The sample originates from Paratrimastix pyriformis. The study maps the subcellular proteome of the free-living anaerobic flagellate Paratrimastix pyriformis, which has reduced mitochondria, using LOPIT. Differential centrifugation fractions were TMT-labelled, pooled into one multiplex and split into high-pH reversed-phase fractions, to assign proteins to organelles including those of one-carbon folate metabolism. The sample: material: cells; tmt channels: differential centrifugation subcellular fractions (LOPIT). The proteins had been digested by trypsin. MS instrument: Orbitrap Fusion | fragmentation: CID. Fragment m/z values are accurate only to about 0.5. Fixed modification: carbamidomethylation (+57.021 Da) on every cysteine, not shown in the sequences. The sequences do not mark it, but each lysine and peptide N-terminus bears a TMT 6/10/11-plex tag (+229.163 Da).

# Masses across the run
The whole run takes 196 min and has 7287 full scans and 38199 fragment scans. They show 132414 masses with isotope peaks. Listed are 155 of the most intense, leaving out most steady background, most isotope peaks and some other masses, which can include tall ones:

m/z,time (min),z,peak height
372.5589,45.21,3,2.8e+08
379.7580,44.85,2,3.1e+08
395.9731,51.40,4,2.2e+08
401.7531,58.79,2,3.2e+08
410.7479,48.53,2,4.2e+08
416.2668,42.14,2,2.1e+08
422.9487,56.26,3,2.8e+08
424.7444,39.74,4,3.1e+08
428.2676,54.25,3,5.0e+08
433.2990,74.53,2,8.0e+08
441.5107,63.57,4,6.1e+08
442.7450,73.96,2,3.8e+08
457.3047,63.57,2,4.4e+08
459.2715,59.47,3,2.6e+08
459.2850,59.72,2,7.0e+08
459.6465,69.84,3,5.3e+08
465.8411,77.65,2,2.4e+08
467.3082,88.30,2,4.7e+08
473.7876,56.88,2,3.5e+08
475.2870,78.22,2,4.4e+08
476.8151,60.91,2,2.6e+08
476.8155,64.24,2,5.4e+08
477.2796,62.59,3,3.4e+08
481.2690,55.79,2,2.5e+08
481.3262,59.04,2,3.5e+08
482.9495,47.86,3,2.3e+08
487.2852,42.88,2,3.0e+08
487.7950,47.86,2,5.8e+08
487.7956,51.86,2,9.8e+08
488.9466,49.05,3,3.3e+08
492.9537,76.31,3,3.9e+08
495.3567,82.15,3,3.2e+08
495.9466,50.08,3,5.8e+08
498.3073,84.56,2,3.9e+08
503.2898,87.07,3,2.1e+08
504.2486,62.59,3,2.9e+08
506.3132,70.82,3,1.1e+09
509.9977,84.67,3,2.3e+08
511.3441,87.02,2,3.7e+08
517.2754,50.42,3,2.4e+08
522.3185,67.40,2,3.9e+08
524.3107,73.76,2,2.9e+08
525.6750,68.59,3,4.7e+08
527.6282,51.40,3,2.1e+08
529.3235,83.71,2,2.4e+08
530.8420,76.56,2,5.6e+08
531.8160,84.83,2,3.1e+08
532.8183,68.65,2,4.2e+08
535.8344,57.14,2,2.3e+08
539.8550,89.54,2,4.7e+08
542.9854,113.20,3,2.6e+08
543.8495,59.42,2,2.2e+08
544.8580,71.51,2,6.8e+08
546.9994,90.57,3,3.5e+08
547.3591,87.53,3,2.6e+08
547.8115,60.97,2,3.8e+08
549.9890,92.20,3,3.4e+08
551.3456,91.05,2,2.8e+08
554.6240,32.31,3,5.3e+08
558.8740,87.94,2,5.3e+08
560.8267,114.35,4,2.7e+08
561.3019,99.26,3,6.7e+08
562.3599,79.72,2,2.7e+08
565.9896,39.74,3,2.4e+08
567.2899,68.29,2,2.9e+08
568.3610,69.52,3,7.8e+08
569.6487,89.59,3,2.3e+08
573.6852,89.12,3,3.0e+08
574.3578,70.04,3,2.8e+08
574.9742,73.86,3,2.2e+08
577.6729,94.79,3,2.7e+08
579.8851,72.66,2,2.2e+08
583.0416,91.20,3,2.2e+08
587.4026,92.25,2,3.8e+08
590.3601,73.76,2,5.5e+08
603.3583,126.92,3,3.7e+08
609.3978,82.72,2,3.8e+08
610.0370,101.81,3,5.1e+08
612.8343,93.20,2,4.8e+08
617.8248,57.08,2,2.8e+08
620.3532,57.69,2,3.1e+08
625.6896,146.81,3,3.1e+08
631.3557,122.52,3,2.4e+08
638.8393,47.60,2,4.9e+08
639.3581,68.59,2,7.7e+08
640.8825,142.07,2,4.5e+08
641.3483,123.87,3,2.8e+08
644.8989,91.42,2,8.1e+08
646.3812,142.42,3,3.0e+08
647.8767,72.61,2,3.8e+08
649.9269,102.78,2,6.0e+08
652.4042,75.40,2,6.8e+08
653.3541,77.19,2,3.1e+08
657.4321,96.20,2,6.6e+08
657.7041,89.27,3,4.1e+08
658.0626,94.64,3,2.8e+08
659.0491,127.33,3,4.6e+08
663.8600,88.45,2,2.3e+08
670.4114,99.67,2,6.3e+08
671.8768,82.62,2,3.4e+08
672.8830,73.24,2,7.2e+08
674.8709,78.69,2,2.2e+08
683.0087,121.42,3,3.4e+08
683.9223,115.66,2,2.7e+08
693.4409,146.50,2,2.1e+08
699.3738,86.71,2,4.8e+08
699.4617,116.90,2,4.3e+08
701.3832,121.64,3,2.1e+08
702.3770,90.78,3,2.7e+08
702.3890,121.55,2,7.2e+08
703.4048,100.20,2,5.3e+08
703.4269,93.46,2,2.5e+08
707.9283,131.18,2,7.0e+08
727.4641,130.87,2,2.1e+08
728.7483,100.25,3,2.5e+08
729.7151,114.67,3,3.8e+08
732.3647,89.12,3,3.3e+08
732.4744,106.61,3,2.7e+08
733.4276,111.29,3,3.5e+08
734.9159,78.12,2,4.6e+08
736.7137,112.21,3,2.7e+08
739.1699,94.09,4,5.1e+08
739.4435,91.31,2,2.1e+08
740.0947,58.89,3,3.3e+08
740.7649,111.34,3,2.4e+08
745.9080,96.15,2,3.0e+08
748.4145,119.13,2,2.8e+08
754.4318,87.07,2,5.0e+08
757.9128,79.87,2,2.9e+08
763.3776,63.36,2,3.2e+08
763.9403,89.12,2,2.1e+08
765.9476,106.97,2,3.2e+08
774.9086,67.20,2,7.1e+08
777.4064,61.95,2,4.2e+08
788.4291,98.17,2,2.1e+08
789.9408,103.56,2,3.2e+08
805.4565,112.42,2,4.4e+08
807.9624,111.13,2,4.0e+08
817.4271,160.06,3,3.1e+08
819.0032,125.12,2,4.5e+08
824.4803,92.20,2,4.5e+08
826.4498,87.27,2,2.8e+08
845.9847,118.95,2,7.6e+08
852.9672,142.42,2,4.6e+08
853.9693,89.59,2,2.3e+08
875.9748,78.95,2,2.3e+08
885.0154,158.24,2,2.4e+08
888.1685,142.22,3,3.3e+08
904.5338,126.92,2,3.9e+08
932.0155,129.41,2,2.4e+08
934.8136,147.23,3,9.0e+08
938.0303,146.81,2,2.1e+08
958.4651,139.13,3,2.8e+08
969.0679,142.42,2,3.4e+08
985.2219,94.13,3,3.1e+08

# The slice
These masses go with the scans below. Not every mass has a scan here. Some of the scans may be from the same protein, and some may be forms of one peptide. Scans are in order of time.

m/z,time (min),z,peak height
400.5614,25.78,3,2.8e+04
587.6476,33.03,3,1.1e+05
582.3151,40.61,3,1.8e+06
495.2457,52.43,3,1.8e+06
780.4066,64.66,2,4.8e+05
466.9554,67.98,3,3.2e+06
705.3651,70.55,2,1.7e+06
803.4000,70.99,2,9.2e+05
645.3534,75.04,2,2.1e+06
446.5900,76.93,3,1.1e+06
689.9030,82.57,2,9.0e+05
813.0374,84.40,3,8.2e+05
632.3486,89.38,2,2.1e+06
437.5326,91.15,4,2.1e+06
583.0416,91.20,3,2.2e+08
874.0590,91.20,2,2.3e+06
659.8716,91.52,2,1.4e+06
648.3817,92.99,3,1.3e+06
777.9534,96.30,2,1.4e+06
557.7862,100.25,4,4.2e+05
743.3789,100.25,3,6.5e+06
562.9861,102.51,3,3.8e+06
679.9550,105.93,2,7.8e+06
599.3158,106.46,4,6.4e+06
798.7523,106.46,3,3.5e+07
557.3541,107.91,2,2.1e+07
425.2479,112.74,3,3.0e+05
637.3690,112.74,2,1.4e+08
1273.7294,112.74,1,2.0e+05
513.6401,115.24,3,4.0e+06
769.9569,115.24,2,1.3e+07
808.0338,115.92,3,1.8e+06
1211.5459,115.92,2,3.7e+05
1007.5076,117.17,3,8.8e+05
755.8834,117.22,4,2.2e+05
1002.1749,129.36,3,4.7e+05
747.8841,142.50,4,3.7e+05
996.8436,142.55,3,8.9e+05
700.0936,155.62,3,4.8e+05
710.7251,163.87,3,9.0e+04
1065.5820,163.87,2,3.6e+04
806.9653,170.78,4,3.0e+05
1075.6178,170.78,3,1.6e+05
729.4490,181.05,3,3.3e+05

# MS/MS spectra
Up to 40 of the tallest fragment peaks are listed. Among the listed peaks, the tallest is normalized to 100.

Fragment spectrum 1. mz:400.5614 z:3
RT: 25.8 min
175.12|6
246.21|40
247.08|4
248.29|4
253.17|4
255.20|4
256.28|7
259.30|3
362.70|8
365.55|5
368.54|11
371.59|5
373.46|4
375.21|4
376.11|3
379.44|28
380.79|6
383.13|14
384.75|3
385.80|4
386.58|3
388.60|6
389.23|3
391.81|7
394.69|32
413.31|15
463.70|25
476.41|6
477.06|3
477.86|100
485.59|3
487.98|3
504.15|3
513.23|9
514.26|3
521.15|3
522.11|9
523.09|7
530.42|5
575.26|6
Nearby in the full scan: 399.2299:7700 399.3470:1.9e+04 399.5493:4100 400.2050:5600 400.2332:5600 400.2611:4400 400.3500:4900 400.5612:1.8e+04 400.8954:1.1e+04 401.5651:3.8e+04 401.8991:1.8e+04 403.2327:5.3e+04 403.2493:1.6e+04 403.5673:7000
Assigned peaks:
- y1, 175.12
- y2, 246.21
- y3, 375.21
- p-H2O+++, 394.69
- b6++, 413.31
- b7++, 477.86
- y4, 504.15
- b8++, 513.23
- y5, 575.26
Best hit: RPAAAEEAR, 80%

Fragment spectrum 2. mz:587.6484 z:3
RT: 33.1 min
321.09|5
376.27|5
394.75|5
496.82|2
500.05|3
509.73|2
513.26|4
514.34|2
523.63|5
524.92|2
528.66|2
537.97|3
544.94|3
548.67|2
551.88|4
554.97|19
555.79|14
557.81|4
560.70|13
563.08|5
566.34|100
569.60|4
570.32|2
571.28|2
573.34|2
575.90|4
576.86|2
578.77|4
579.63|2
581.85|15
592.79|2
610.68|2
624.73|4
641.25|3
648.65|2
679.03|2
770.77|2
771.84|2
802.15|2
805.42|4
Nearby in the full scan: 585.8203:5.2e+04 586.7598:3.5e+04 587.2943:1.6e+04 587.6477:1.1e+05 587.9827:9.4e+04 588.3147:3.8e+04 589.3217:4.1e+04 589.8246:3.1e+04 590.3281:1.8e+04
Assigned peaks:
- y1, 376.27
- y2, 513.26
- b7++, 560.70
- p-H2O+++, 581.85
- b8++, 624.73
Best hit: RCLEM[Oxidation]NAQHK, 98%

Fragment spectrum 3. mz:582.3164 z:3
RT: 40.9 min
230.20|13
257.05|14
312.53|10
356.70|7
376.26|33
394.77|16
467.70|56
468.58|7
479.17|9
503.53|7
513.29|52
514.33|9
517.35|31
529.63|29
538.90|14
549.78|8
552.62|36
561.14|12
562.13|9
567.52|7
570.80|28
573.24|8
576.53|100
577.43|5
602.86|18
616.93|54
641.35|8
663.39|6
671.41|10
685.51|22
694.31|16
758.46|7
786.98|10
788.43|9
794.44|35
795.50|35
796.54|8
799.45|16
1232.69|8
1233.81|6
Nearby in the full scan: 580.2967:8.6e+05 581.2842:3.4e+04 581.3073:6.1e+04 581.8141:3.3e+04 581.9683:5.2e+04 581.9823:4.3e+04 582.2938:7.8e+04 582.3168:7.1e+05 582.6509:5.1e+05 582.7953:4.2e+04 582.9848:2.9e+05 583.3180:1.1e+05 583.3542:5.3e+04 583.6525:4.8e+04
Against scan 2, the neutral mass is about 16.00 Da lighter. The peaks in common include scan 2's y1 and y2. Moved by the same mass, divided by the ion's charge: that scan's b7++ to 552.62, b8++ to 616.93.
Assigned peaks:
- y2++, 257.05
- y4++, 356.70
- y1, 376.26
- b4++ or y8-H2O+++, 394.77
- y6++, 479.17
- y2, 513.29
- y2 M+1, 514.33
- b6++, 517.35
- b7++, 552.62
- p-H2O+++, 576.53
- b8++, 616.93
- y9-H2O++, 671.41
- b9++, 685.51
- y4-H2O, 694.31
- b4, 788.43
- b8, 1232.69
- b8 M+1, 1233.81
Best hit: RCLEMNAQHK, 99%

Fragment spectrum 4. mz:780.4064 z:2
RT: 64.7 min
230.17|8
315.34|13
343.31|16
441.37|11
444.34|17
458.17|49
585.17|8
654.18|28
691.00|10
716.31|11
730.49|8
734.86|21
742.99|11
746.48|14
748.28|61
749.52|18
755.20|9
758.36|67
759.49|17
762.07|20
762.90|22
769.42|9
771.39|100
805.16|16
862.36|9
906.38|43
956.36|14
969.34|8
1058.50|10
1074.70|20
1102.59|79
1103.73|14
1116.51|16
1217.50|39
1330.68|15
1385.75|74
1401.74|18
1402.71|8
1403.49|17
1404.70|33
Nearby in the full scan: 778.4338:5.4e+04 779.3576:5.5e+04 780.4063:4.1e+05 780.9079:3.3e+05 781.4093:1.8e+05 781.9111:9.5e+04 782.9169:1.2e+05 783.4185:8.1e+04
Assigned peaks:
- a1, 315.34
- b1, 343.31
- b2, 444.34
- y4, 458.17
- y6, 654.18
- y7, 755.20
- p-H2O++, 771.39
- b5, 805.16
- b6, 906.38
- y9, 956.36
- b8, 1102.59
- b8 M+1, 1103.73
- y10, 1116.51
- y11, 1217.50
- b11, 1385.75
Best hit: LTCSNTPVPADR, 99%

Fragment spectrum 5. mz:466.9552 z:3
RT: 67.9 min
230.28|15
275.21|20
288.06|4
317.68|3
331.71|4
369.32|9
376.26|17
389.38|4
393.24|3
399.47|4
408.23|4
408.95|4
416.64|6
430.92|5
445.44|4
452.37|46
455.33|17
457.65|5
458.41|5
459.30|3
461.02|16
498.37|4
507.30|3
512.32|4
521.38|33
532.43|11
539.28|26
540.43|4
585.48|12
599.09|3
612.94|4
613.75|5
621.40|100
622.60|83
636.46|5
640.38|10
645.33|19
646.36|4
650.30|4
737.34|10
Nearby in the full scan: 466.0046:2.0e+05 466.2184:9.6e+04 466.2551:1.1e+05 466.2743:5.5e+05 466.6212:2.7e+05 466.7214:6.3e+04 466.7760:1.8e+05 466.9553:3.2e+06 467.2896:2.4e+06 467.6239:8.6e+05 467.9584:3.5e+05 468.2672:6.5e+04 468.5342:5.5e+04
Assigned peaks:
- b2++, 275.21
- y4++, 369.32
- y1, 376.26
- b1, 393.24
- b5++, 430.92
- p-H2O+++, 461.02
- b6++, 512.32
- a2 or y2-H2O, 521.38
- b2-NH3, 532.43
- y2, 539.28
- y2 M+1, 540.43
- y3, 640.38
- b3-NH3, 645.33
- b3-NH3 M+1, 646.36
- y4, 737.34
Best hit: YRIPTYK, 99%

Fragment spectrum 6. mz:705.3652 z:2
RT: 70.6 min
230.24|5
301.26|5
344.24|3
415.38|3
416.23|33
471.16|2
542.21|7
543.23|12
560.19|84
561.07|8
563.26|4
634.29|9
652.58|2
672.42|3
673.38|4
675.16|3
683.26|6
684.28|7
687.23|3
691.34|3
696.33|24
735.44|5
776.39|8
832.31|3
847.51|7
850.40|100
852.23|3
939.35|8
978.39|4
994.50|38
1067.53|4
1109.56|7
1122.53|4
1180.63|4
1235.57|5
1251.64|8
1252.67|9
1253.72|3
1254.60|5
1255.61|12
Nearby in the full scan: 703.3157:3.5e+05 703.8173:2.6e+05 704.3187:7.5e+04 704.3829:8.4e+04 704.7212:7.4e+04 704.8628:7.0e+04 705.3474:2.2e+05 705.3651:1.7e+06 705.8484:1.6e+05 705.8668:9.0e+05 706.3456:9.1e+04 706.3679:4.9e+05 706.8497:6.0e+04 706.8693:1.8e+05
Assigned peaks:
- b1, 301.26
- b2, 416.23
- y5-H2O, 542.21
- y5-NH3, 543.23
- y5, 560.19
- y5 M+1, 561.07
- b3, 563.26
- b4, 634.29
- p-H2O++, 696.33
- b5, 735.44
- y7, 776.39
- b6-H2O, 832.31
- y8, 847.51
- b6, 850.40
- b7, 978.39
- y9, 994.50
- y10, 1109.56
- b9, 1122.53
- b10, 1235.57
Best hit: ADFATDQGSLR, 99%

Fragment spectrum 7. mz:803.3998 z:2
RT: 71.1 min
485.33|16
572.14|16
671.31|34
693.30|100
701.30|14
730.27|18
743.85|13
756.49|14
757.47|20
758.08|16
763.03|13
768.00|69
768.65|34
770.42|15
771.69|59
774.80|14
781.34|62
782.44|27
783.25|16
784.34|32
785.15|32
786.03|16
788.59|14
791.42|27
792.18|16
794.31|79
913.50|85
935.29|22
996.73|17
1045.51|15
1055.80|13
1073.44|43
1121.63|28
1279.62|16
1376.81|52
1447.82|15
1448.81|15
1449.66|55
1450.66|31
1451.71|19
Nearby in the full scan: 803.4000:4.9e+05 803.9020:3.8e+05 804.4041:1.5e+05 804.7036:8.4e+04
Assigned peaks:
- b3, 485.33
- b4, 572.14
- b5, 671.31
- y5, 693.30
- a6, 756.49
- b6, 784.34
- p-H2O++, 794.31
- b7, 913.50
- y7, 935.29
- a8, 1045.51
- b8, 1073.44
- y9, 1121.63
- y11, 1279.62
Best hit: PGTSVLECPTCR, 99%

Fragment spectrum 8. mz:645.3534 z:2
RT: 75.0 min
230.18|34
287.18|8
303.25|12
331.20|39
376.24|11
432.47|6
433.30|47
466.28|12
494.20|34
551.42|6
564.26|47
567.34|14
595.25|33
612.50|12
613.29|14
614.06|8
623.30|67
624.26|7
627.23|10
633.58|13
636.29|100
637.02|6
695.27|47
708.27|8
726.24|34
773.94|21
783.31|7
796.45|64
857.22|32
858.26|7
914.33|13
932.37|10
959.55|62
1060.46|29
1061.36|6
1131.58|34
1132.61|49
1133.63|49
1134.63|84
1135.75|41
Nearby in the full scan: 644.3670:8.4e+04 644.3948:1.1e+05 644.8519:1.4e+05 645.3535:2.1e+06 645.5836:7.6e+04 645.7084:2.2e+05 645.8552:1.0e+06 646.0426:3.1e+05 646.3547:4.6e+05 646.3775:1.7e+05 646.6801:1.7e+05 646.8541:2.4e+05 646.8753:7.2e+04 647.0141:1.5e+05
Assigned peaks:
- a1, 303.25
- b1, 331.20
- y1, 376.24
- y2, 433.30
- a2, 466.28
- b2, 494.20
- y3, 564.26
- a3, 567.34
- b3, 595.25
- p-H2O++, 636.29
- y4, 695.27
- b4-H2O, 708.27
- b4, 726.24
- y5, 796.45
- b5, 857.22
- b5 M+1, 858.26
- b6, 914.33
- y6, 959.55
Best hit: TYTMMGK, 99%

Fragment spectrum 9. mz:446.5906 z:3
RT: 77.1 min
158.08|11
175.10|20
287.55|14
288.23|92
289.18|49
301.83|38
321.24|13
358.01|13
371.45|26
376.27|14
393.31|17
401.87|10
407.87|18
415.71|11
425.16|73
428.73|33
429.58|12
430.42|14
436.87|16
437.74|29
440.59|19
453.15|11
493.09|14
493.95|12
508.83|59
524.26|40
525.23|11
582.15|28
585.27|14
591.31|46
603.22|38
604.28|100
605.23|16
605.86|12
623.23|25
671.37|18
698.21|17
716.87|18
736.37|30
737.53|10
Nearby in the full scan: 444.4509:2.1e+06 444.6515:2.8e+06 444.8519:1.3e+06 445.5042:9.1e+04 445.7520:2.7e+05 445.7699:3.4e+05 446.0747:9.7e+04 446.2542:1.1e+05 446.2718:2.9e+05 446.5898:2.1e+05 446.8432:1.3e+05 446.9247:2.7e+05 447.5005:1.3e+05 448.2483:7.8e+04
Assigned peaks:
- y1-NH3, 158.08
- y1, 175.10
- b3++, 301.83
- b5++, 407.87
- p-H2O+++, 440.59
- y3, 453.15
- b7++, 508.83
- y4, 524.26
- y4 M+1, 525.23
- b8++, 582.15
- b3-NH3, 585.27
- y5, 623.23
- y6, 736.37
- y6 M+1, 737.53
Best hit: RSELVAMFR, 99%

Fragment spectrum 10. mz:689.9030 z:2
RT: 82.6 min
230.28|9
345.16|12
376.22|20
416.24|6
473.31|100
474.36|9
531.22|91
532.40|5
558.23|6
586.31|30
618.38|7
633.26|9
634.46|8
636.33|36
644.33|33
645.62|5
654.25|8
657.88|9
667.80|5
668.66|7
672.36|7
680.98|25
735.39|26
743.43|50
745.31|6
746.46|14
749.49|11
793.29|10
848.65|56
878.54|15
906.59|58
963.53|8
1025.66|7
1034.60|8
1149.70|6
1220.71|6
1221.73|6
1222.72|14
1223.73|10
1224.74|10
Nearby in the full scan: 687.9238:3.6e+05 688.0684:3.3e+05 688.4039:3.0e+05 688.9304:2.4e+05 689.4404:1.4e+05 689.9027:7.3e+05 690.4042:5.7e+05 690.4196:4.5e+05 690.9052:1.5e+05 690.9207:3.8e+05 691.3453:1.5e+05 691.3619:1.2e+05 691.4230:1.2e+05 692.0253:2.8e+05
Assigned peaks:
- b1, 345.16
- y1, 376.22
- b2, 416.24
- y2, 473.31
- y2 M+1, 474.36
- b3, 531.22
- b3 M+1, 532.40
- y3-H2O, 618.38
- y3, 636.33
- b4, 644.33
- p-H2O++, 680.98
- y4, 735.39
- b5, 743.43
- y5, 848.65
- b6, 906.59
- y6, 963.53
- y7, 1034.60
Best hit: DADIVYPK, 99%

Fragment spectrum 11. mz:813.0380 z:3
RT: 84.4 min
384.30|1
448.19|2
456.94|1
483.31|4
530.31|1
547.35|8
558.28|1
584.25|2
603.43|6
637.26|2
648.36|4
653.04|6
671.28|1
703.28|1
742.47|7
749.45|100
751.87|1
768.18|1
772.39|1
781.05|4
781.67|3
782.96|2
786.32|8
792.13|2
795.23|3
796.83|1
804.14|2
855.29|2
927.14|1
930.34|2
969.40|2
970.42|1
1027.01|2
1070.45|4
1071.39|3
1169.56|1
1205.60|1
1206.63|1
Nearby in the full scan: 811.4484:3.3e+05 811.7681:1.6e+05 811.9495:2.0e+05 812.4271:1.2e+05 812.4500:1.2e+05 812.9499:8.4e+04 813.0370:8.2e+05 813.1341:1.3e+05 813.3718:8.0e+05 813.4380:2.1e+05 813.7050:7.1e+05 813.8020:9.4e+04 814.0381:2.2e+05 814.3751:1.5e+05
Assigned peaks:
- b13-H2O++, 782.96
- b13++, 792.13
- y9, 1070.45
- y9 M+1, 1071.39
Best hit: M[Oxidation]ATENGGSFQVTNSMDEAFR, 90%

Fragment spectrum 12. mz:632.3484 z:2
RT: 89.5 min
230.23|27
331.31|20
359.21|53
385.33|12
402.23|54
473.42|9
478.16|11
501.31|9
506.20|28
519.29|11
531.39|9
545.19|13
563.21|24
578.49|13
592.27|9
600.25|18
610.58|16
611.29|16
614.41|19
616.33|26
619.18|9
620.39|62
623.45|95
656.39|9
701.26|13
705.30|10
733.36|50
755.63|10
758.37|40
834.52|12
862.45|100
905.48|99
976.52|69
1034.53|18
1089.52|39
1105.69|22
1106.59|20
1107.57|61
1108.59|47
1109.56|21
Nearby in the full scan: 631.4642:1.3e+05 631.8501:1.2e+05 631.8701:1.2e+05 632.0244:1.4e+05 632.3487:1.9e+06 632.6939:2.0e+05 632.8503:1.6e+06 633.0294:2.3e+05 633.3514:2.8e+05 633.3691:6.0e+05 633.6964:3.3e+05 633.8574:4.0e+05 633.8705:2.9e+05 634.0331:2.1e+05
Assigned peaks:
- a1, 331.31
- b1, 359.21
- y3, 402.23
- a2, 478.16
- b2, 506.20
- y4, 531.39
- b3-H2O, 545.19
- b3, 563.21
- a4, 592.27
- b4, 620.39
- p-H2O++, 623.45
- y6, 701.26
- b5, 733.36
- y7, 758.37
- b6, 862.45
- y8, 905.48
- b7, 976.52
- b8, 1089.52
Best hit: EFGGLENLR, 99%

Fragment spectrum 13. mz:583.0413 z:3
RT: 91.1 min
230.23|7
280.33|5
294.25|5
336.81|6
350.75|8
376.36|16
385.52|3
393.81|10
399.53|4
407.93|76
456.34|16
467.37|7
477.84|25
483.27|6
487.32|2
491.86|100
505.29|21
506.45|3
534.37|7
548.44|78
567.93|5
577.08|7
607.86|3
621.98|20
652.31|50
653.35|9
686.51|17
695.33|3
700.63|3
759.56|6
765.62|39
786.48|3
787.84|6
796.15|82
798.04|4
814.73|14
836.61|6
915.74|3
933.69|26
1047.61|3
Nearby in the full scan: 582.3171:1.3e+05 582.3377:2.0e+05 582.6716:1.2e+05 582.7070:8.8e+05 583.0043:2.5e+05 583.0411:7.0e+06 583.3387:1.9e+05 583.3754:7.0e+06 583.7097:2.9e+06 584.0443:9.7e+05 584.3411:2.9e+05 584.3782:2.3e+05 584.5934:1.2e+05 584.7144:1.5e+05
Assigned peaks:
- b1++, 294.25
- b2++, 350.75
- y1, 376.36
- b3++, 407.93
- b4++, 456.34
- y6++, 467.37
- y2-H2O, 487.32
- b5++, 491.86
- y2, 505.29
- y2 M+1, 506.45
- b6++, 548.44
- b7++, 621.98
- y3, 652.31
- y3 M+1, 653.35
- b8++, 686.51
- b2, 700.63
- y4, 765.62
- b3, 814.73
- y5, 836.61
- y6-H2O, 915.74
- y6, 933.69
- y7, 1047.61
Best hit: KLNPALFEK, 99%

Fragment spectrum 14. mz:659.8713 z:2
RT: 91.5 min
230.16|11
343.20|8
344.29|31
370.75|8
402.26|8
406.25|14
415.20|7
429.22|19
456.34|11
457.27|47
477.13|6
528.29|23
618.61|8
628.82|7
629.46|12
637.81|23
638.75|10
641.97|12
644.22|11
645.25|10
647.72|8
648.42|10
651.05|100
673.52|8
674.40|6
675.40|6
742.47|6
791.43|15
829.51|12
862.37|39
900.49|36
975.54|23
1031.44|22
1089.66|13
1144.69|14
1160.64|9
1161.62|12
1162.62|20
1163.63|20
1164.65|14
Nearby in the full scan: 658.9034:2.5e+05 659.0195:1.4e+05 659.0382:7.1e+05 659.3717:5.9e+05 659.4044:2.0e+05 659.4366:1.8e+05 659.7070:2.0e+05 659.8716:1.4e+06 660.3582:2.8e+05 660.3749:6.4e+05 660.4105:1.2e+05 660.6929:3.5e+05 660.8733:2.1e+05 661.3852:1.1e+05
Assigned peaks:
- b1, 344.29
- y3-NH3, 402.26
- a2, 429.22
- b2, 457.27
- b3, 528.29
- a4, 629.46
- p-H2O++, 651.05
- y7, 791.43
- b6, 829.51
- y8, 862.37
- b7, 900.49
- y9, 975.54
- b8, 1031.44
- b9, 1144.69
Best hit: NLAETAAMLR, 99%

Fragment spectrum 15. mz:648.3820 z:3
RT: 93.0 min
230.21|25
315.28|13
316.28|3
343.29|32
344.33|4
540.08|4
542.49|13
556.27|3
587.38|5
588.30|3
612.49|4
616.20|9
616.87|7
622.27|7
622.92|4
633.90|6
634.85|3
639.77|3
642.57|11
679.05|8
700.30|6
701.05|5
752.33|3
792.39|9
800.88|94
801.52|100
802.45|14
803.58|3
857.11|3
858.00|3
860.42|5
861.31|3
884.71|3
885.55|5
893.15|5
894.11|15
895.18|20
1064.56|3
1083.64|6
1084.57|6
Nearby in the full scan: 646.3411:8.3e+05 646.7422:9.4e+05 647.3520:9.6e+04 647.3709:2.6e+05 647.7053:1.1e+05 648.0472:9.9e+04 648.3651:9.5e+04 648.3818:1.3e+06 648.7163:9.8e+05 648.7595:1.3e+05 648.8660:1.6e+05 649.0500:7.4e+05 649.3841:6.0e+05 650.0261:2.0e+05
Assigned peaks:
- a1, 315.28
- y3 or b1, 343.29
- y8++, 542.49
- b3, 587.38
- p-H2O+++, 642.57
- y10++, 679.05
- y11++, 752.33
- y12++ or b10++, 800.88
- b5, 860.42
- b5 M+1, 861.31
- y8, 1083.64
Best hit: IPFICPGTQKPAR, 99%

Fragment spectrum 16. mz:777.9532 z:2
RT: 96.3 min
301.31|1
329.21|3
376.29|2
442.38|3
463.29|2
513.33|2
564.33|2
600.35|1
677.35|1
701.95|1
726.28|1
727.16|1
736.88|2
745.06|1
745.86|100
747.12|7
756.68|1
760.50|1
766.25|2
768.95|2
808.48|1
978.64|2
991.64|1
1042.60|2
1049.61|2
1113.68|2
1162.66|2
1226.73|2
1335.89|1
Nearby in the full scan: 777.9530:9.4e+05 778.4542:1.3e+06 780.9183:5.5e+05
Assigned peaks:
- b1, 329.21
- y1, 376.29
- b2, 442.38
- y2, 463.29
- b3, 513.33
- y3, 564.33
- b4, 600.35
- p-H2O++, 768.95
- y8, 1113.68
Best hit: VIASM[Oxidation]MLTSK, 98%

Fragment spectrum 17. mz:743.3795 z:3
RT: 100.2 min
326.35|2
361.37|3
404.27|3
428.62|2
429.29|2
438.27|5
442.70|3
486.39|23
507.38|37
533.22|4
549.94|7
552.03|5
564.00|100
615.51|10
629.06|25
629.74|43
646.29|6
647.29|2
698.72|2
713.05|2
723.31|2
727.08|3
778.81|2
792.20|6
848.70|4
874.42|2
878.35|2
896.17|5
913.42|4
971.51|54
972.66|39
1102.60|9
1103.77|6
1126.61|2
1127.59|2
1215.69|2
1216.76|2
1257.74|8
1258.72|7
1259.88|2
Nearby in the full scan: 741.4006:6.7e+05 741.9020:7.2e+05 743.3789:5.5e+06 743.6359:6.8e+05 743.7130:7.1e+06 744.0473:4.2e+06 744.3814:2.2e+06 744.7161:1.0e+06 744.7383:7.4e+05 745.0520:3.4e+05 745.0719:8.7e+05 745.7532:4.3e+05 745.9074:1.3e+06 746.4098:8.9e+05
Assigned peaks:
- b5++, 361.37
- y4, 404.27
- b2, 438.27
- b6++, 442.70
- y9++, 486.39
- a3 or b7++, 507.38
- y5, 533.22
- y10++, 552.03
- b8++, 564.00
- b9++, 629.74
- b12++, 792.20
- b13++, 848.70
- y8, 874.42
- y16++, 896.17
- b14++, 913.42
- y9, 971.51
- y9 M+1, 972.66
- y10, 1102.60
- y10 M+1, 1103.77
- b8, 1126.61
- b8 M+1, 1127.59
- y11, 1215.69
- b9, 1257.74
- b9 M+1, 1258.72
Best hit: AHPEGYELMPEVIETAGR, 99%

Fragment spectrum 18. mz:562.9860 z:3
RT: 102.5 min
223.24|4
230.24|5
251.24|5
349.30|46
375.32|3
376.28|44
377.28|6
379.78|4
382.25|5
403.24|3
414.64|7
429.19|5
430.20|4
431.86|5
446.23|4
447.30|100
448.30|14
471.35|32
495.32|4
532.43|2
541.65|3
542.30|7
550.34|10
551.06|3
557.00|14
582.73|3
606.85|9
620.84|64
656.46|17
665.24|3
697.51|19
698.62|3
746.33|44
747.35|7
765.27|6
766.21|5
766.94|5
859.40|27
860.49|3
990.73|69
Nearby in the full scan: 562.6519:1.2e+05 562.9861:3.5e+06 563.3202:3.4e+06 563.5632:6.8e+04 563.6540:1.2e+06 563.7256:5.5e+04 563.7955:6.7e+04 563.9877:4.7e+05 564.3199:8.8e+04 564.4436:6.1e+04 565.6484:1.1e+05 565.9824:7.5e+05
Assigned peaks:
- y4++, 349.30
- y1, 376.28
- y1 M+1, 377.28
- y2, 447.30
- y2 M+1, 448.30
- y6++, 471.35
- p-H2O+++, 557.00
- b9++, 620.84
- b10++ or y10-H2O++, 656.46
- y4, 697.51
- y4 M+1, 698.62
- b5, 746.33
- b5 M+1, 747.35
- b6, 859.40
- b6 M+1, 860.49
Best hit: QAMADLMHLAK, 99%

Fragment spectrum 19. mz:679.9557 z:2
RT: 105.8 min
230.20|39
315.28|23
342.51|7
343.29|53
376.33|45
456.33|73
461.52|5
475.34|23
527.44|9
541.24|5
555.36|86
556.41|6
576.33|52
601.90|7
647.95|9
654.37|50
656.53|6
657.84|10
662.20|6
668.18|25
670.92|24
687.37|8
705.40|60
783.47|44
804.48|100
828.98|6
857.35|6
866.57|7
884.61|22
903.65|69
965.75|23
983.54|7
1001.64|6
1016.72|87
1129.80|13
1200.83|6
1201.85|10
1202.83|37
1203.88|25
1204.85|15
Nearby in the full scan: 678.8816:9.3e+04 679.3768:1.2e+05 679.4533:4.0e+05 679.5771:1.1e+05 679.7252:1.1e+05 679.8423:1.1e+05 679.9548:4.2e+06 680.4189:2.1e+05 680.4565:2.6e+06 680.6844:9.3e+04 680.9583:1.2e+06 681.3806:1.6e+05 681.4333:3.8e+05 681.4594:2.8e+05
Assigned peaks:
- a1, 315.28
- b1, 343.29
- y1, 376.33
- b2, 456.33
- y2, 475.34
- a3, 527.44
- b3, 555.36
- b3 M+1, 556.41
- y3, 576.33
- b4, 654.37
- p-H2O++, 670.92
- y4-H2O, 687.37
- y4, 705.40
- b5, 783.47
- y5, 804.48
- b6-H2O, 866.57
- b6, 884.61
- y6, 903.65
- b7-H2O, 965.75
- b7, 983.54
- y7, 1016.72
Best hit: ILVVETVK, 99%

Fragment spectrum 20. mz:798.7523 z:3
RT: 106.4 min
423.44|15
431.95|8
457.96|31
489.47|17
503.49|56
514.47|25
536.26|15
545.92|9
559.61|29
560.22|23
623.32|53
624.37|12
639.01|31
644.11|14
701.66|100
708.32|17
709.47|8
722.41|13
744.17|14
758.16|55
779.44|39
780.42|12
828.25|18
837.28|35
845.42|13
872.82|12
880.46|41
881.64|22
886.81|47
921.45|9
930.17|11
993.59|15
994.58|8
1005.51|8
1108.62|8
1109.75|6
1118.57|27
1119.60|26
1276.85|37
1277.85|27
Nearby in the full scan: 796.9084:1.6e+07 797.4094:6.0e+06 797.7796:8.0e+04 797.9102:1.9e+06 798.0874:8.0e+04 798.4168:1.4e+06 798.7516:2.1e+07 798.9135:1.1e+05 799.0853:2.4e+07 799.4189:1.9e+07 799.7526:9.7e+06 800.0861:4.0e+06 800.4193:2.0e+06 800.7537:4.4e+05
Assigned peaks:
- b5++, 423.44
- b6++, 503.49
- y2, 536.26
- y8-H2O++, 545.92
- y3, 623.32
- y3 M+1, 624.37
- y10++, 639.01
- b9++, 644.11
- b10++, 701.66
- b4, 708.32
- b4 M+1, 709.47
- y4, 722.41
- b11++, 758.16
- y5, 779.44
- y5 M+1, 780.42
- b13++, 837.28
- b5, 845.42
- y6, 880.46
- y6 M+1, 881.64
- b14++, 886.81
- b15++, 930.17
- y7, 993.59
- y7 M+1, 994.58
- b6, 1005.51
- y8, 1108.62
- y8 M+1, 1109.75
- b7, 1118.57
- y10, 1276.85
- y10 M+1, 1277.85
Best hit: ALYMHCLPADITGVSCK, 99%

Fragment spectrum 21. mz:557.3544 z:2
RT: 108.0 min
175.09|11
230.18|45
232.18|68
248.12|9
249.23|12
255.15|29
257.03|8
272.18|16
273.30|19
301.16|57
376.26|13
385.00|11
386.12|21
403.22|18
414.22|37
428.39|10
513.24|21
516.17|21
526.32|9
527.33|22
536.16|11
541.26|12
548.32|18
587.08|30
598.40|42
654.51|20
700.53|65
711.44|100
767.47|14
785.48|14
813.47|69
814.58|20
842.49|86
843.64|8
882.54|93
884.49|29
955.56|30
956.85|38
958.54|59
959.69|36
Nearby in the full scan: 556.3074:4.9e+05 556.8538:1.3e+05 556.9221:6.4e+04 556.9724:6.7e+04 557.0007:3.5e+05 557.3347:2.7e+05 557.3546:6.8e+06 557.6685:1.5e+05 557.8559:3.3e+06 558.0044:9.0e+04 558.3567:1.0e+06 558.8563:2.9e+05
Assigned peaks:
- y1, 175.09
- y2-NH3, 255.15
- y2, 272.18
- a1, 273.30
- b1, 301.16
- y3-NH3 or a2, 386.12
- y3, 403.22
- b2, 414.22
- y4, 516.17
- b3, 527.33
- p-H2O++, 548.32
- b4, 598.40
- y6, 700.53
- b5, 711.44
- y7, 813.47
- y7 M+1, 814.58
- b6, 842.49
- b6 M+1, 843.64
Best hit: AIIALMPR, 99%

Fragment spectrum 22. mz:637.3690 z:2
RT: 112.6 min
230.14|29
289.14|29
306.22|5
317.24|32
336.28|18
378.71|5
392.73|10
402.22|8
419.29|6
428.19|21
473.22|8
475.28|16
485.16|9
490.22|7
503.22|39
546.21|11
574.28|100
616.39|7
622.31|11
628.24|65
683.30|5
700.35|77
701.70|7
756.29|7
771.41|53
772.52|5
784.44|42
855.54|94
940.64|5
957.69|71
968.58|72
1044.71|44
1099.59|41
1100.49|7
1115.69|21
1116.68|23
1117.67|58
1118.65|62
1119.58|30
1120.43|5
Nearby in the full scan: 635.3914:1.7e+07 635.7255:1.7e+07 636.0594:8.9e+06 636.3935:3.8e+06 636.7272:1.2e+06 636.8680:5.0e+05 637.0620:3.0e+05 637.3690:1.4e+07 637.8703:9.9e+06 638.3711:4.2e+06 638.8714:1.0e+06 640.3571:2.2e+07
Assigned peaks:
- a1 or y2-NH3, 289.14
- y2, 306.22
- b1, 317.24
- y3-NH3, 402.22
- y3, 419.29
- y4-NH3, 473.22
- a2, 475.28
- b2-H2O, 485.16
- y4, 490.22
- b2, 503.22
- a3, 546.21
- b3, 574.28
- p-H2O++, 628.24
- y6-NH3, 683.30
- y6, 700.35
- y7, 771.41
- y7 M+1, 772.52
- b5, 784.44
- b6, 855.54
- y8, 957.69
- b7, 968.58
- b8, 1099.59
- b8 M+1, 1100.49
Best hit: SWAPIAIMR, 99%

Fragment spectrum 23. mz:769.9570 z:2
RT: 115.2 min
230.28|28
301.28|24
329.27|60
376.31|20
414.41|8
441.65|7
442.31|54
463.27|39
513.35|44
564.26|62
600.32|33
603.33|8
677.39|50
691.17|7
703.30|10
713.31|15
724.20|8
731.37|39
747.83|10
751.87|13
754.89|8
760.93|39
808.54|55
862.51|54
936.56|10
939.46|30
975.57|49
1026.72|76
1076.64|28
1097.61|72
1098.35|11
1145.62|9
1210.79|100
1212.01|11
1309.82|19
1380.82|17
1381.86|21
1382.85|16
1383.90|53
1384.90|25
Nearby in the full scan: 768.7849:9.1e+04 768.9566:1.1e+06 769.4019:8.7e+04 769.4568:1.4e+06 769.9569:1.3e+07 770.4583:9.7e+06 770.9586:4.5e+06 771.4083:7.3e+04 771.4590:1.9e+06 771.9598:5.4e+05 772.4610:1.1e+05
Compared with scan 16, the neutral mass is about 15.99 Da lighter. Recurring here: scan 16's b1, b2, b3, b4, y1, y2 and y3. Moved by the same mass: scan 16's y8 to 1097.61.
Assigned peaks:
- a1, 301.28
- b1, 329.27
- y1, 376.31
- a2, 414.41
- b2, 442.31
- y2, 463.27
- b3, 513.35
- y3, 564.26
- b4, 600.32
- y4, 677.39
- b5-H2O, 713.31
- b5, 731.37
- p-H2O++, 760.93
- y5, 808.54
- b6, 862.51
- y6, 939.46
- b7, 975.57
- y7, 1026.72
- b8, 1076.64
- y8, 1097.61
- b9-H2O, 1145.62
- y9, 1210.79
Best hit: VIASMMLTSK, 99%

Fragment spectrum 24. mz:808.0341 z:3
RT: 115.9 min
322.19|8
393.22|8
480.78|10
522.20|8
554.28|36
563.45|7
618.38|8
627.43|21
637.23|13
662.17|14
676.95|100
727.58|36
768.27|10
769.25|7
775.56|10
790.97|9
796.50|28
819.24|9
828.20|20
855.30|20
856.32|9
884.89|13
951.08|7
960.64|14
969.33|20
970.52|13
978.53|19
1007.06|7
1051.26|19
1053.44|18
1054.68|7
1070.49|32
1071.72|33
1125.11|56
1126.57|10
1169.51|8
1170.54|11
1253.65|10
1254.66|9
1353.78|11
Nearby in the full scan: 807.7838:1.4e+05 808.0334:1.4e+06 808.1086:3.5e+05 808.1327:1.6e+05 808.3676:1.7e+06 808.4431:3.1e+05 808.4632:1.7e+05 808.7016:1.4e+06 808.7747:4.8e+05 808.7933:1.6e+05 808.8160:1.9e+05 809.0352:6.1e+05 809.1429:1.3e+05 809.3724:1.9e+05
Assigned peaks:
- y2, 322.19
- y3, 393.22
- y4, 522.20
- b9++, 563.45
- b10-H2O++, 618.38
- b10++, 627.43
- y5, 637.23
- b4, 662.17
- b11++, 676.95
- b12++, 727.58
- y6, 768.27
- b13-H2O++, 775.56
- b14++, 828.20
- y7, 855.30
- y7 M+1, 856.32
- b16++, 951.08
- y8, 969.33
- y8 M+1, 970.52
- b8, 978.53
- b18++, 1051.26
- y9-NH3, 1053.44
- y9, 1070.49
- y10, 1169.51
- b10, 1253.65
- b10 M+1, 1254.66
Best hit: MATEN[Deamidated]GGSFQVTNSMDEAFR, 90%

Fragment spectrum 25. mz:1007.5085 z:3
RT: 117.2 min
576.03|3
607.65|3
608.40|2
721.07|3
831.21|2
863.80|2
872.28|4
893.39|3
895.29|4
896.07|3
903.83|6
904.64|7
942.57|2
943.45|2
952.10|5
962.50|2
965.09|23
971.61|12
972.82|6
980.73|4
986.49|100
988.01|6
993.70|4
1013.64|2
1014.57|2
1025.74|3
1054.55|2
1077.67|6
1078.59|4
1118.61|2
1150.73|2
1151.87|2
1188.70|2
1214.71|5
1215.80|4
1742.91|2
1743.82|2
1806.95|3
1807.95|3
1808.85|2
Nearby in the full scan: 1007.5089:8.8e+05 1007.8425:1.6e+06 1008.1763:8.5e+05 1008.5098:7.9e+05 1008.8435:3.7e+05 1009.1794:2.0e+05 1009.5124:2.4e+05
Assigned peaks:
- b11++, 721.07
- b6, 893.39
- b15++, 952.10
- y9, 971.61
- b16++, 1025.74
- b8, 1077.67
- b8 M+1, 1078.59
- y10, 1118.61
- y16, 1806.95
- y16 M+1, 1807.95
Best hit: FGM[Oxidation]NVVLAHPEGYELM[Oxidation]PEVIETAGR, 90%

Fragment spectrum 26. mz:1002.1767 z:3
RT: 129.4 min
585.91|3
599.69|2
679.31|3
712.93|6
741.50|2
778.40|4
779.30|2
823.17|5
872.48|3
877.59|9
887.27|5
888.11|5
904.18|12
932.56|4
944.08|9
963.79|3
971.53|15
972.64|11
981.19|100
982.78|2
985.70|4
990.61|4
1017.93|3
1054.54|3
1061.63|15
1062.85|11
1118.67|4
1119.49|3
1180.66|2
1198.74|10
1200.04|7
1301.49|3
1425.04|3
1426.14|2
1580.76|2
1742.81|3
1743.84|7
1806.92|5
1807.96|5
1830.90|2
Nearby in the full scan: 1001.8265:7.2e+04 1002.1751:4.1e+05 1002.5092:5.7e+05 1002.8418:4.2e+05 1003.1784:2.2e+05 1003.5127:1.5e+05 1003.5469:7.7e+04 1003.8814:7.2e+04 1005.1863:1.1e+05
Relative to scan 25, the neutral mass is about 16.00 Da lighter. The peaks in common include scan 25's y9, y10 and y16. Shifted by that mass, divided by the ion's charge: that scan's b6 to 877.59, b8 to 1061.63, b11++ to 712.93, b15++ to 944.08.
Assigned peaks:
- b4, 679.31
- b11++, 712.93
- b12++, 741.50
- b5, 778.40
- b5 M+1, 779.30
- b13++, 823.17
- b6, 877.59
- y16++, 904.18
- b15++, 944.08
- y9, 971.53
- b7, 990.61
- b8, 1061.63
- y10, 1118.67
- y10 M+1, 1119.49
- b9, 1198.74
- b21++, 1301.49
- y14, 1580.76
- y16, 1806.92
- y16 M+1, 1807.96
Best hit: FGMNVVLAHPEGYELM[Oxidation]PEVIETAGR, 99%

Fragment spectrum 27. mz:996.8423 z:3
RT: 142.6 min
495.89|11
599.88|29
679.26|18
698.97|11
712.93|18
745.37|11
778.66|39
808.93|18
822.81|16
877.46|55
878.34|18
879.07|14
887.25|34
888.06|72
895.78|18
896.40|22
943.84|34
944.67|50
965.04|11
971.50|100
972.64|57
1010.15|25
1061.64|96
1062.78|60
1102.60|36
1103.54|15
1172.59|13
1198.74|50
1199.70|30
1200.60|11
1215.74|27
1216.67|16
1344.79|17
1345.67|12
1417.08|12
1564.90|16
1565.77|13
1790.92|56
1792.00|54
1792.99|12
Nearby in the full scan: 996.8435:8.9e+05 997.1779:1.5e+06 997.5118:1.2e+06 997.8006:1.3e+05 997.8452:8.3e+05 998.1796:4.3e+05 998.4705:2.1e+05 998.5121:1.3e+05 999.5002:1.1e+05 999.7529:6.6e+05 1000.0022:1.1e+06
Relative to scan 26, this peptide measures about 16.00 Da lighter. Shared peaks include that scan's b5, b6, b8, b9, b11++, b13++, b15++ and y9. Moved by the same mass, divided by the ion's charge: that scan's y10 to 1102.60, y14 to 1564.90, y16 to 1790.92, y16++ to 896.40.
Assigned peaks:
- b7++, 495.89
- b9++, 599.88
- b4, 679.26
- b11++, 712.93
- y7, 745.37
- b5, 778.66
- y22+++, 808.93
- b13++, 822.81
- b6, 877.46
- b6 M+1, 878.34
- b14++ or y16-H2O++, 887.25
- y16++, 896.40
- b15++, 943.84
- y9, 971.50
- y9 M+1, 972.64
- b8, 1061.64
- b8 M+1, 1062.78
- y10, 1102.60
- y10 M+1, 1103.54
- b19++, 1172.59
- b9, 1198.74
- b9 M+1, 1199.70
- y11, 1215.74
- y11 M+1, 1216.67
- y12, 1344.79
- y12 M+1, 1345.67
- y14, 1564.90
- y14 M+1, 1565.77
- y16, 1790.92
- y16 M+1, 1792.00
Best hit: FGMNVVLAHPEGYELMPEVIETAGR, 99%

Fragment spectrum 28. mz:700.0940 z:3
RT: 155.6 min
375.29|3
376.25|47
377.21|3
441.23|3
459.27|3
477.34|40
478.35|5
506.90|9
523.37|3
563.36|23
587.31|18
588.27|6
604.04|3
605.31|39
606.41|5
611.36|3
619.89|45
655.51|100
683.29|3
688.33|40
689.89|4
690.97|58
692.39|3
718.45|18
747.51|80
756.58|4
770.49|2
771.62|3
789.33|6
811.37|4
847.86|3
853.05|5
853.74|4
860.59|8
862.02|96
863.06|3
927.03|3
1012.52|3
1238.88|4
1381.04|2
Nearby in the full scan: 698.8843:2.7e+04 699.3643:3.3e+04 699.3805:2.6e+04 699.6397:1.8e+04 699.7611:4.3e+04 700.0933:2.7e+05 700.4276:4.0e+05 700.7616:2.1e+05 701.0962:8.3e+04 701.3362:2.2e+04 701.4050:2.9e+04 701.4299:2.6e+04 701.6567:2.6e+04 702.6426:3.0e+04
Assigned peaks:
- y1, 376.25
- y1 M+1, 377.21
- y2-H2O, 459.27
- y2, 477.34
- y2 M+1, 478.35
- b7++, 506.90
- b8++, 563.36
- y3-H2O, 587.31
- y3, 605.31
- y3 M+1, 606.41
- b9++, 619.89
- b10++, 655.51
- b11++, 690.97
- y4, 718.45
- b12++, 747.51
- y5-H2O, 771.62
- y5, 789.33
- b13++, 811.37
- b14-H2O++, 853.05
- y6, 860.59
- b14++, 862.02
- b7, 1012.52
- b9, 1238.88
- b11, 1381.04
Best hit: VQAQLQDLIAAIQTK, 99%

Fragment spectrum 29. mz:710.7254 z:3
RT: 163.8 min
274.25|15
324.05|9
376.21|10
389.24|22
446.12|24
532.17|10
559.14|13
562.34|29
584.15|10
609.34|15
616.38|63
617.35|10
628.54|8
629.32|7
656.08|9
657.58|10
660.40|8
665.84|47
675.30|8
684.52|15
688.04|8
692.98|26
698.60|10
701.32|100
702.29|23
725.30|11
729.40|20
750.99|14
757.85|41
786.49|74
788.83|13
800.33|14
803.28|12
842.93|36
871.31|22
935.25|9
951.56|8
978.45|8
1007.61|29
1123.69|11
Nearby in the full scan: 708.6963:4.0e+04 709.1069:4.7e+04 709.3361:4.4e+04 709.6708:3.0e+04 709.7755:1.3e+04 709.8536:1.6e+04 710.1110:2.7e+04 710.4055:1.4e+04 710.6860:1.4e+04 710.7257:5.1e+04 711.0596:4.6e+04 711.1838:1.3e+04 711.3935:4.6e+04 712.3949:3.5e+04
Assigned peaks:
- y2, 274.25
- y3, 389.24
- y4, 446.12
- b4, 532.17
- y5, 559.14
- y11++, 562.34
- b10++, 609.34
- y6, 616.38
- y6 M+1, 617.35
- b11++, 665.84
- b12++, 701.32
- y7, 729.40
- b13++, 757.85
- b14++, 786.49
- y8 or y15++, 800.33
- b7-H2O, 803.28
- b15++, 842.93
- b16++, 871.31
- b18++, 978.45
- b8, 1007.61
- y11, 1123.69
Best hit: GASSMASWPLLALGLGDVR, 99%

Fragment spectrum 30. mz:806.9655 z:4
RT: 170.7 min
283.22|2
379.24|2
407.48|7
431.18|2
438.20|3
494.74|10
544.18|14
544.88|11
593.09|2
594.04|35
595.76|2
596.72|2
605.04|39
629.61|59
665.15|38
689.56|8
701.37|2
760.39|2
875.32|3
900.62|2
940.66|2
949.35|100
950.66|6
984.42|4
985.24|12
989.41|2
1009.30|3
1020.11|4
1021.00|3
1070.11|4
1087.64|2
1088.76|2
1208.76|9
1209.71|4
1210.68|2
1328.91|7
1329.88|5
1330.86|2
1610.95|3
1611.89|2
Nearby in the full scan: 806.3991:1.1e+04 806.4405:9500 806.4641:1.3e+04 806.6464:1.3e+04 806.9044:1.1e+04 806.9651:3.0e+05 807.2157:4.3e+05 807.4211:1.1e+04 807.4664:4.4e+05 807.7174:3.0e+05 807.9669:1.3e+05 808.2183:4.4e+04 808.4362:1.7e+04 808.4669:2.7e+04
Assigned peaks:
- y3, 431.18
- b7++, 494.74
- b8++, 544.18
- b9++, 594.04
- y11++, 605.04
- b10++, 629.61
- b11++, 665.15
- y6, 701.37
- b6, 875.32
- y18++, 949.35
- b17-H2O++, 950.66
- y19++, 984.42
- b18++, 1009.30
- y20++, 1020.11
- b8, 1087.64
- y11, 1208.76
- y11 M+1, 1209.71
- b11, 1328.91
- b11 M+1, 1329.88
- b14, 1610.95
- b14 M+1, 1611.89
Best hit: NFELAALVVAAPGQPPLVPPSLLAQAQQR, 90%

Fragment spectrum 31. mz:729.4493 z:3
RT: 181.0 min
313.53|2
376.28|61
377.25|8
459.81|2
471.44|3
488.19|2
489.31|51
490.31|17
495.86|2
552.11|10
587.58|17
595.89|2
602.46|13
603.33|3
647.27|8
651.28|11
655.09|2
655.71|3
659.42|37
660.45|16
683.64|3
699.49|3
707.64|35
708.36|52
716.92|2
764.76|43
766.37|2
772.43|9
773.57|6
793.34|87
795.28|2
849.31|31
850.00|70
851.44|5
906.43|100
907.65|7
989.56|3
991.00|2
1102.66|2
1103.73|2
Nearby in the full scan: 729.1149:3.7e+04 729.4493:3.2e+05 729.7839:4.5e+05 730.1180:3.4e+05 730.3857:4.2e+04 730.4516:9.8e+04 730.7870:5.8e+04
Assigned peaks:
- y1, 376.28
- b1, 377.25
- y2, 489.31
- b8++, 552.11
- b9++, 587.58
- y3, 602.46
- y3 M+1, 603.33
- b10++, 651.28
- y4, 659.42
- y4 M+1, 660.45
- b11++, 708.36
- b12++, 764.76
- b5-NH3 or y5, 772.43
- b13++, 793.34
- y14++ or b14++, 849.31
- b15++, 906.43
- b7, 989.56
- b8, 1102.66
Best hit: FLANNEALAQLLGLIK, 99%

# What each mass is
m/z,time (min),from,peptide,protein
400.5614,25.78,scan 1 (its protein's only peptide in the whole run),RPAAAEEAR (uncertain),"Protein kinase domain-containing protein (A0ABQ8UMT7), if the peptide is right (rests on one peptide)"
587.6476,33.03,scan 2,RCLEM[Oxidation]NAQHK,ornithine carbamoyltransferase (M4QW99)
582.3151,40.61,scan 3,RCLEMNAQHK,ornithine carbamoyltransferase (M4QW99)
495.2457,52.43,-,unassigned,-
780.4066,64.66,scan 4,LTCSNTPVPADR,Leucine-rich repeat-containing protein 16 (A0ABQ8UJY2)
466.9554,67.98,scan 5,YRIPTYK,ornithine carbamoyltransferase (M4QW99)
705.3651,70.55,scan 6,ADFATDQGSLR,Uncharacterized protein (A0ABQ8UGC4)
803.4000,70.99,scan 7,PGTSVLECPTCR,RING-type domain-containing protein (A0ABQ8UDV8)
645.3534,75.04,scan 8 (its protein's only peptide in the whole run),TYTMMGK,Kinesin-like protein (A0ABQ8UPW0) (rests on one peptide)
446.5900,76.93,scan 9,RSELVAMFR,RING-type domain-containing protein (A0ABQ8UDV8)
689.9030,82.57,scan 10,DADIVYPK,ornithine carbamoyltransferase (M4QW99)
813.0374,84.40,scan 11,M[Oxidation]ATENGGSFQVTNSMDEAFR,ornithine carbamoyltransferase (M4QW99)
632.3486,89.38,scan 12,EFGGLENLR,ornithine carbamoyltransferase (M4QW99)
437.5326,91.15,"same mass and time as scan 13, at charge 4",KLNPALFEK,ornithine carbamoyltransferase (M4QW99)
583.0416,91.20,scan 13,KLNPALFEK,ornithine carbamoyltransferase (M4QW99)
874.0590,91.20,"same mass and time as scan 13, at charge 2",KLNPALFEK,ornithine carbamoyltransferase (M4QW99)
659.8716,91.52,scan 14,NLAETAAMLR,CDK5 regulatory subunit-associated protein (A0ABQ8UL81)
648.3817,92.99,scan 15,IPFICPGTQKPAR,CDK5 regulatory subunit-associated protein (A0ABQ8UL81)
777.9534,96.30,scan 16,VIASM[Oxidation]MLTSK,ornithine carbamoyltransferase (M4QW99)
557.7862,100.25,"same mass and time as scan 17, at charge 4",AHPEGYELMPEVIETAGR,ornithine carbamoyltransferase (M4QW99)
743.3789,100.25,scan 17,AHPEGYELMPEVIETAGR,ornithine carbamoyltransferase (M4QW99)
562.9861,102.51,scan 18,QAMADLMHLAK,ornithine carbamoyltransferase (M4QW99)
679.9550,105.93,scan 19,ILVVETVK,RING-type domain-containing protein (A0ABQ8UDV8)
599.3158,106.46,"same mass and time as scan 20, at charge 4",ALYMHCLPADITGVSCK,ornithine carbamoyltransferase (M4QW99)
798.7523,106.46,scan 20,ALYMHCLPADITGVSCK,ornithine carbamoyltransferase (M4QW99)
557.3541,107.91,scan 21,AIIALMPR,ornithine carbamoyltransferase (M4QW99)
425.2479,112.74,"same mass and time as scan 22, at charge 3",SWAPIAIMR,ornithine carbamoyltransferase (M4QW99)
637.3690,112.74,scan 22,SWAPIAIMR,ornithine carbamoyltransferase (M4QW99)
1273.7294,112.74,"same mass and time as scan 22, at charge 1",SWAPIAIMR,ornithine carbamoyltransferase (M4QW99)
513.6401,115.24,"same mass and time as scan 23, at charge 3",VIASMMLTSK,ornithine carbamoyltransferase (M4QW99)
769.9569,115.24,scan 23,VIASMMLTSK,ornithine carbamoyltransferase (M4QW99)
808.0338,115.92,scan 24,MATEN[Deamidated]GGSFQVTNSMDEAFR,ornithine carbamoyltransferase (M4QW99)
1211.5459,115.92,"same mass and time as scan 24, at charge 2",MATEN[Deamidated]GGSFQVTNSMDEAFR,ornithine carbamoyltransferase (M4QW99)
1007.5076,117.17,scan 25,FGM[Oxidation]NVVLAHPEGYELM[Oxidation]PEVIETAGR,ornithine carbamoyltransferase (M4QW99)
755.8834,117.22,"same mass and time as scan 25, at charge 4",FGM[Oxidation]NVVLAHPEGYELM[Oxidation]PEVIETAGR,ornithine carbamoyltransferase (M4QW99)
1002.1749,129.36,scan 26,FGMNVVLAHPEGYELM[Oxidation]PEVIETAGR,ornithine carbamoyltransferase (M4QW99)
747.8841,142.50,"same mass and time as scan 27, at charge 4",FGMNVVLAHPEGYELMPEVIETAGR,ornithine carbamoyltransferase (M4QW99)
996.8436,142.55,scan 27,FGMNVVLAHPEGYELMPEVIETAGR,ornithine carbamoyltransferase (M4QW99)
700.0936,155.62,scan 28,VQAQLQDLIAAIQTK,Leucine-rich repeat-containing protein 16 (A0ABQ8UJY2)
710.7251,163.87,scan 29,GASSMASWPLLALGLGDVR,Uncharacterized protein (A0ABQ8UGC4)
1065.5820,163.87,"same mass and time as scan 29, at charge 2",GASSMASWPLLALGLGDVR,Uncharacterized protein (A0ABQ8UGC4)
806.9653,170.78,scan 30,NFELAALVVAAPGQPPLVPPSLLAQAQQR,RING-type domain-containing protein (A0ABQ8UDV8)
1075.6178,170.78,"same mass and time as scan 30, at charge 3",NFELAALVVAAPGQPPLVPPSLLAQAQQR,RING-type domain-containing protein (A0ABQ8UDV8)
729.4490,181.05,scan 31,FLANNEALAQLLGLIK,RING-type domain-containing protein (A0ABQ8UDV8)

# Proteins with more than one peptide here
- Scans 2, 3, 5, 10, 11, 12, 13, 16, 17, 18, 20, 21, 22, 23, 24, 25, 26 and 27: 13 peptides of ornithine carbamoyltransferase (PAPYR_676, M4QW99). These scans cover residues 29-37, 183-202, 225-294, 313-322, 339-355, 367-373 and 381-390 of its 412 residues.
- Scans 4 and 28: 2 peptides of Leucine-rich repeat-containing protein 16 (PAPYR_6690, A0ABQ8UJY2). These scans cover residues 188-199 and 640-654 of its 839 residues.
- Scans 6 and 29: 2 peptides of Uncharacterized protein (PAPYR_8276, A0ABQ8UGC4). These scans cover residues 178-196 and 582-592 of its 889 residues.
- Scans 7, 9, 19, 30 and 31: 5 peptides of RING-type domain-containing protein (PAPYR_8103, A0ABQ8UDV8). These scans cover residues 46-57, 74-102, 186-193, 424-439 and 501-509 of its 580 residues.
- Scans 14 and 15: 2 peptides of CDK5 regulatory subunit-associated protein (PAPYR_4026, A0ABQ8UL81). These scans cover residues 54-66 and 445-454 of its 737 residues.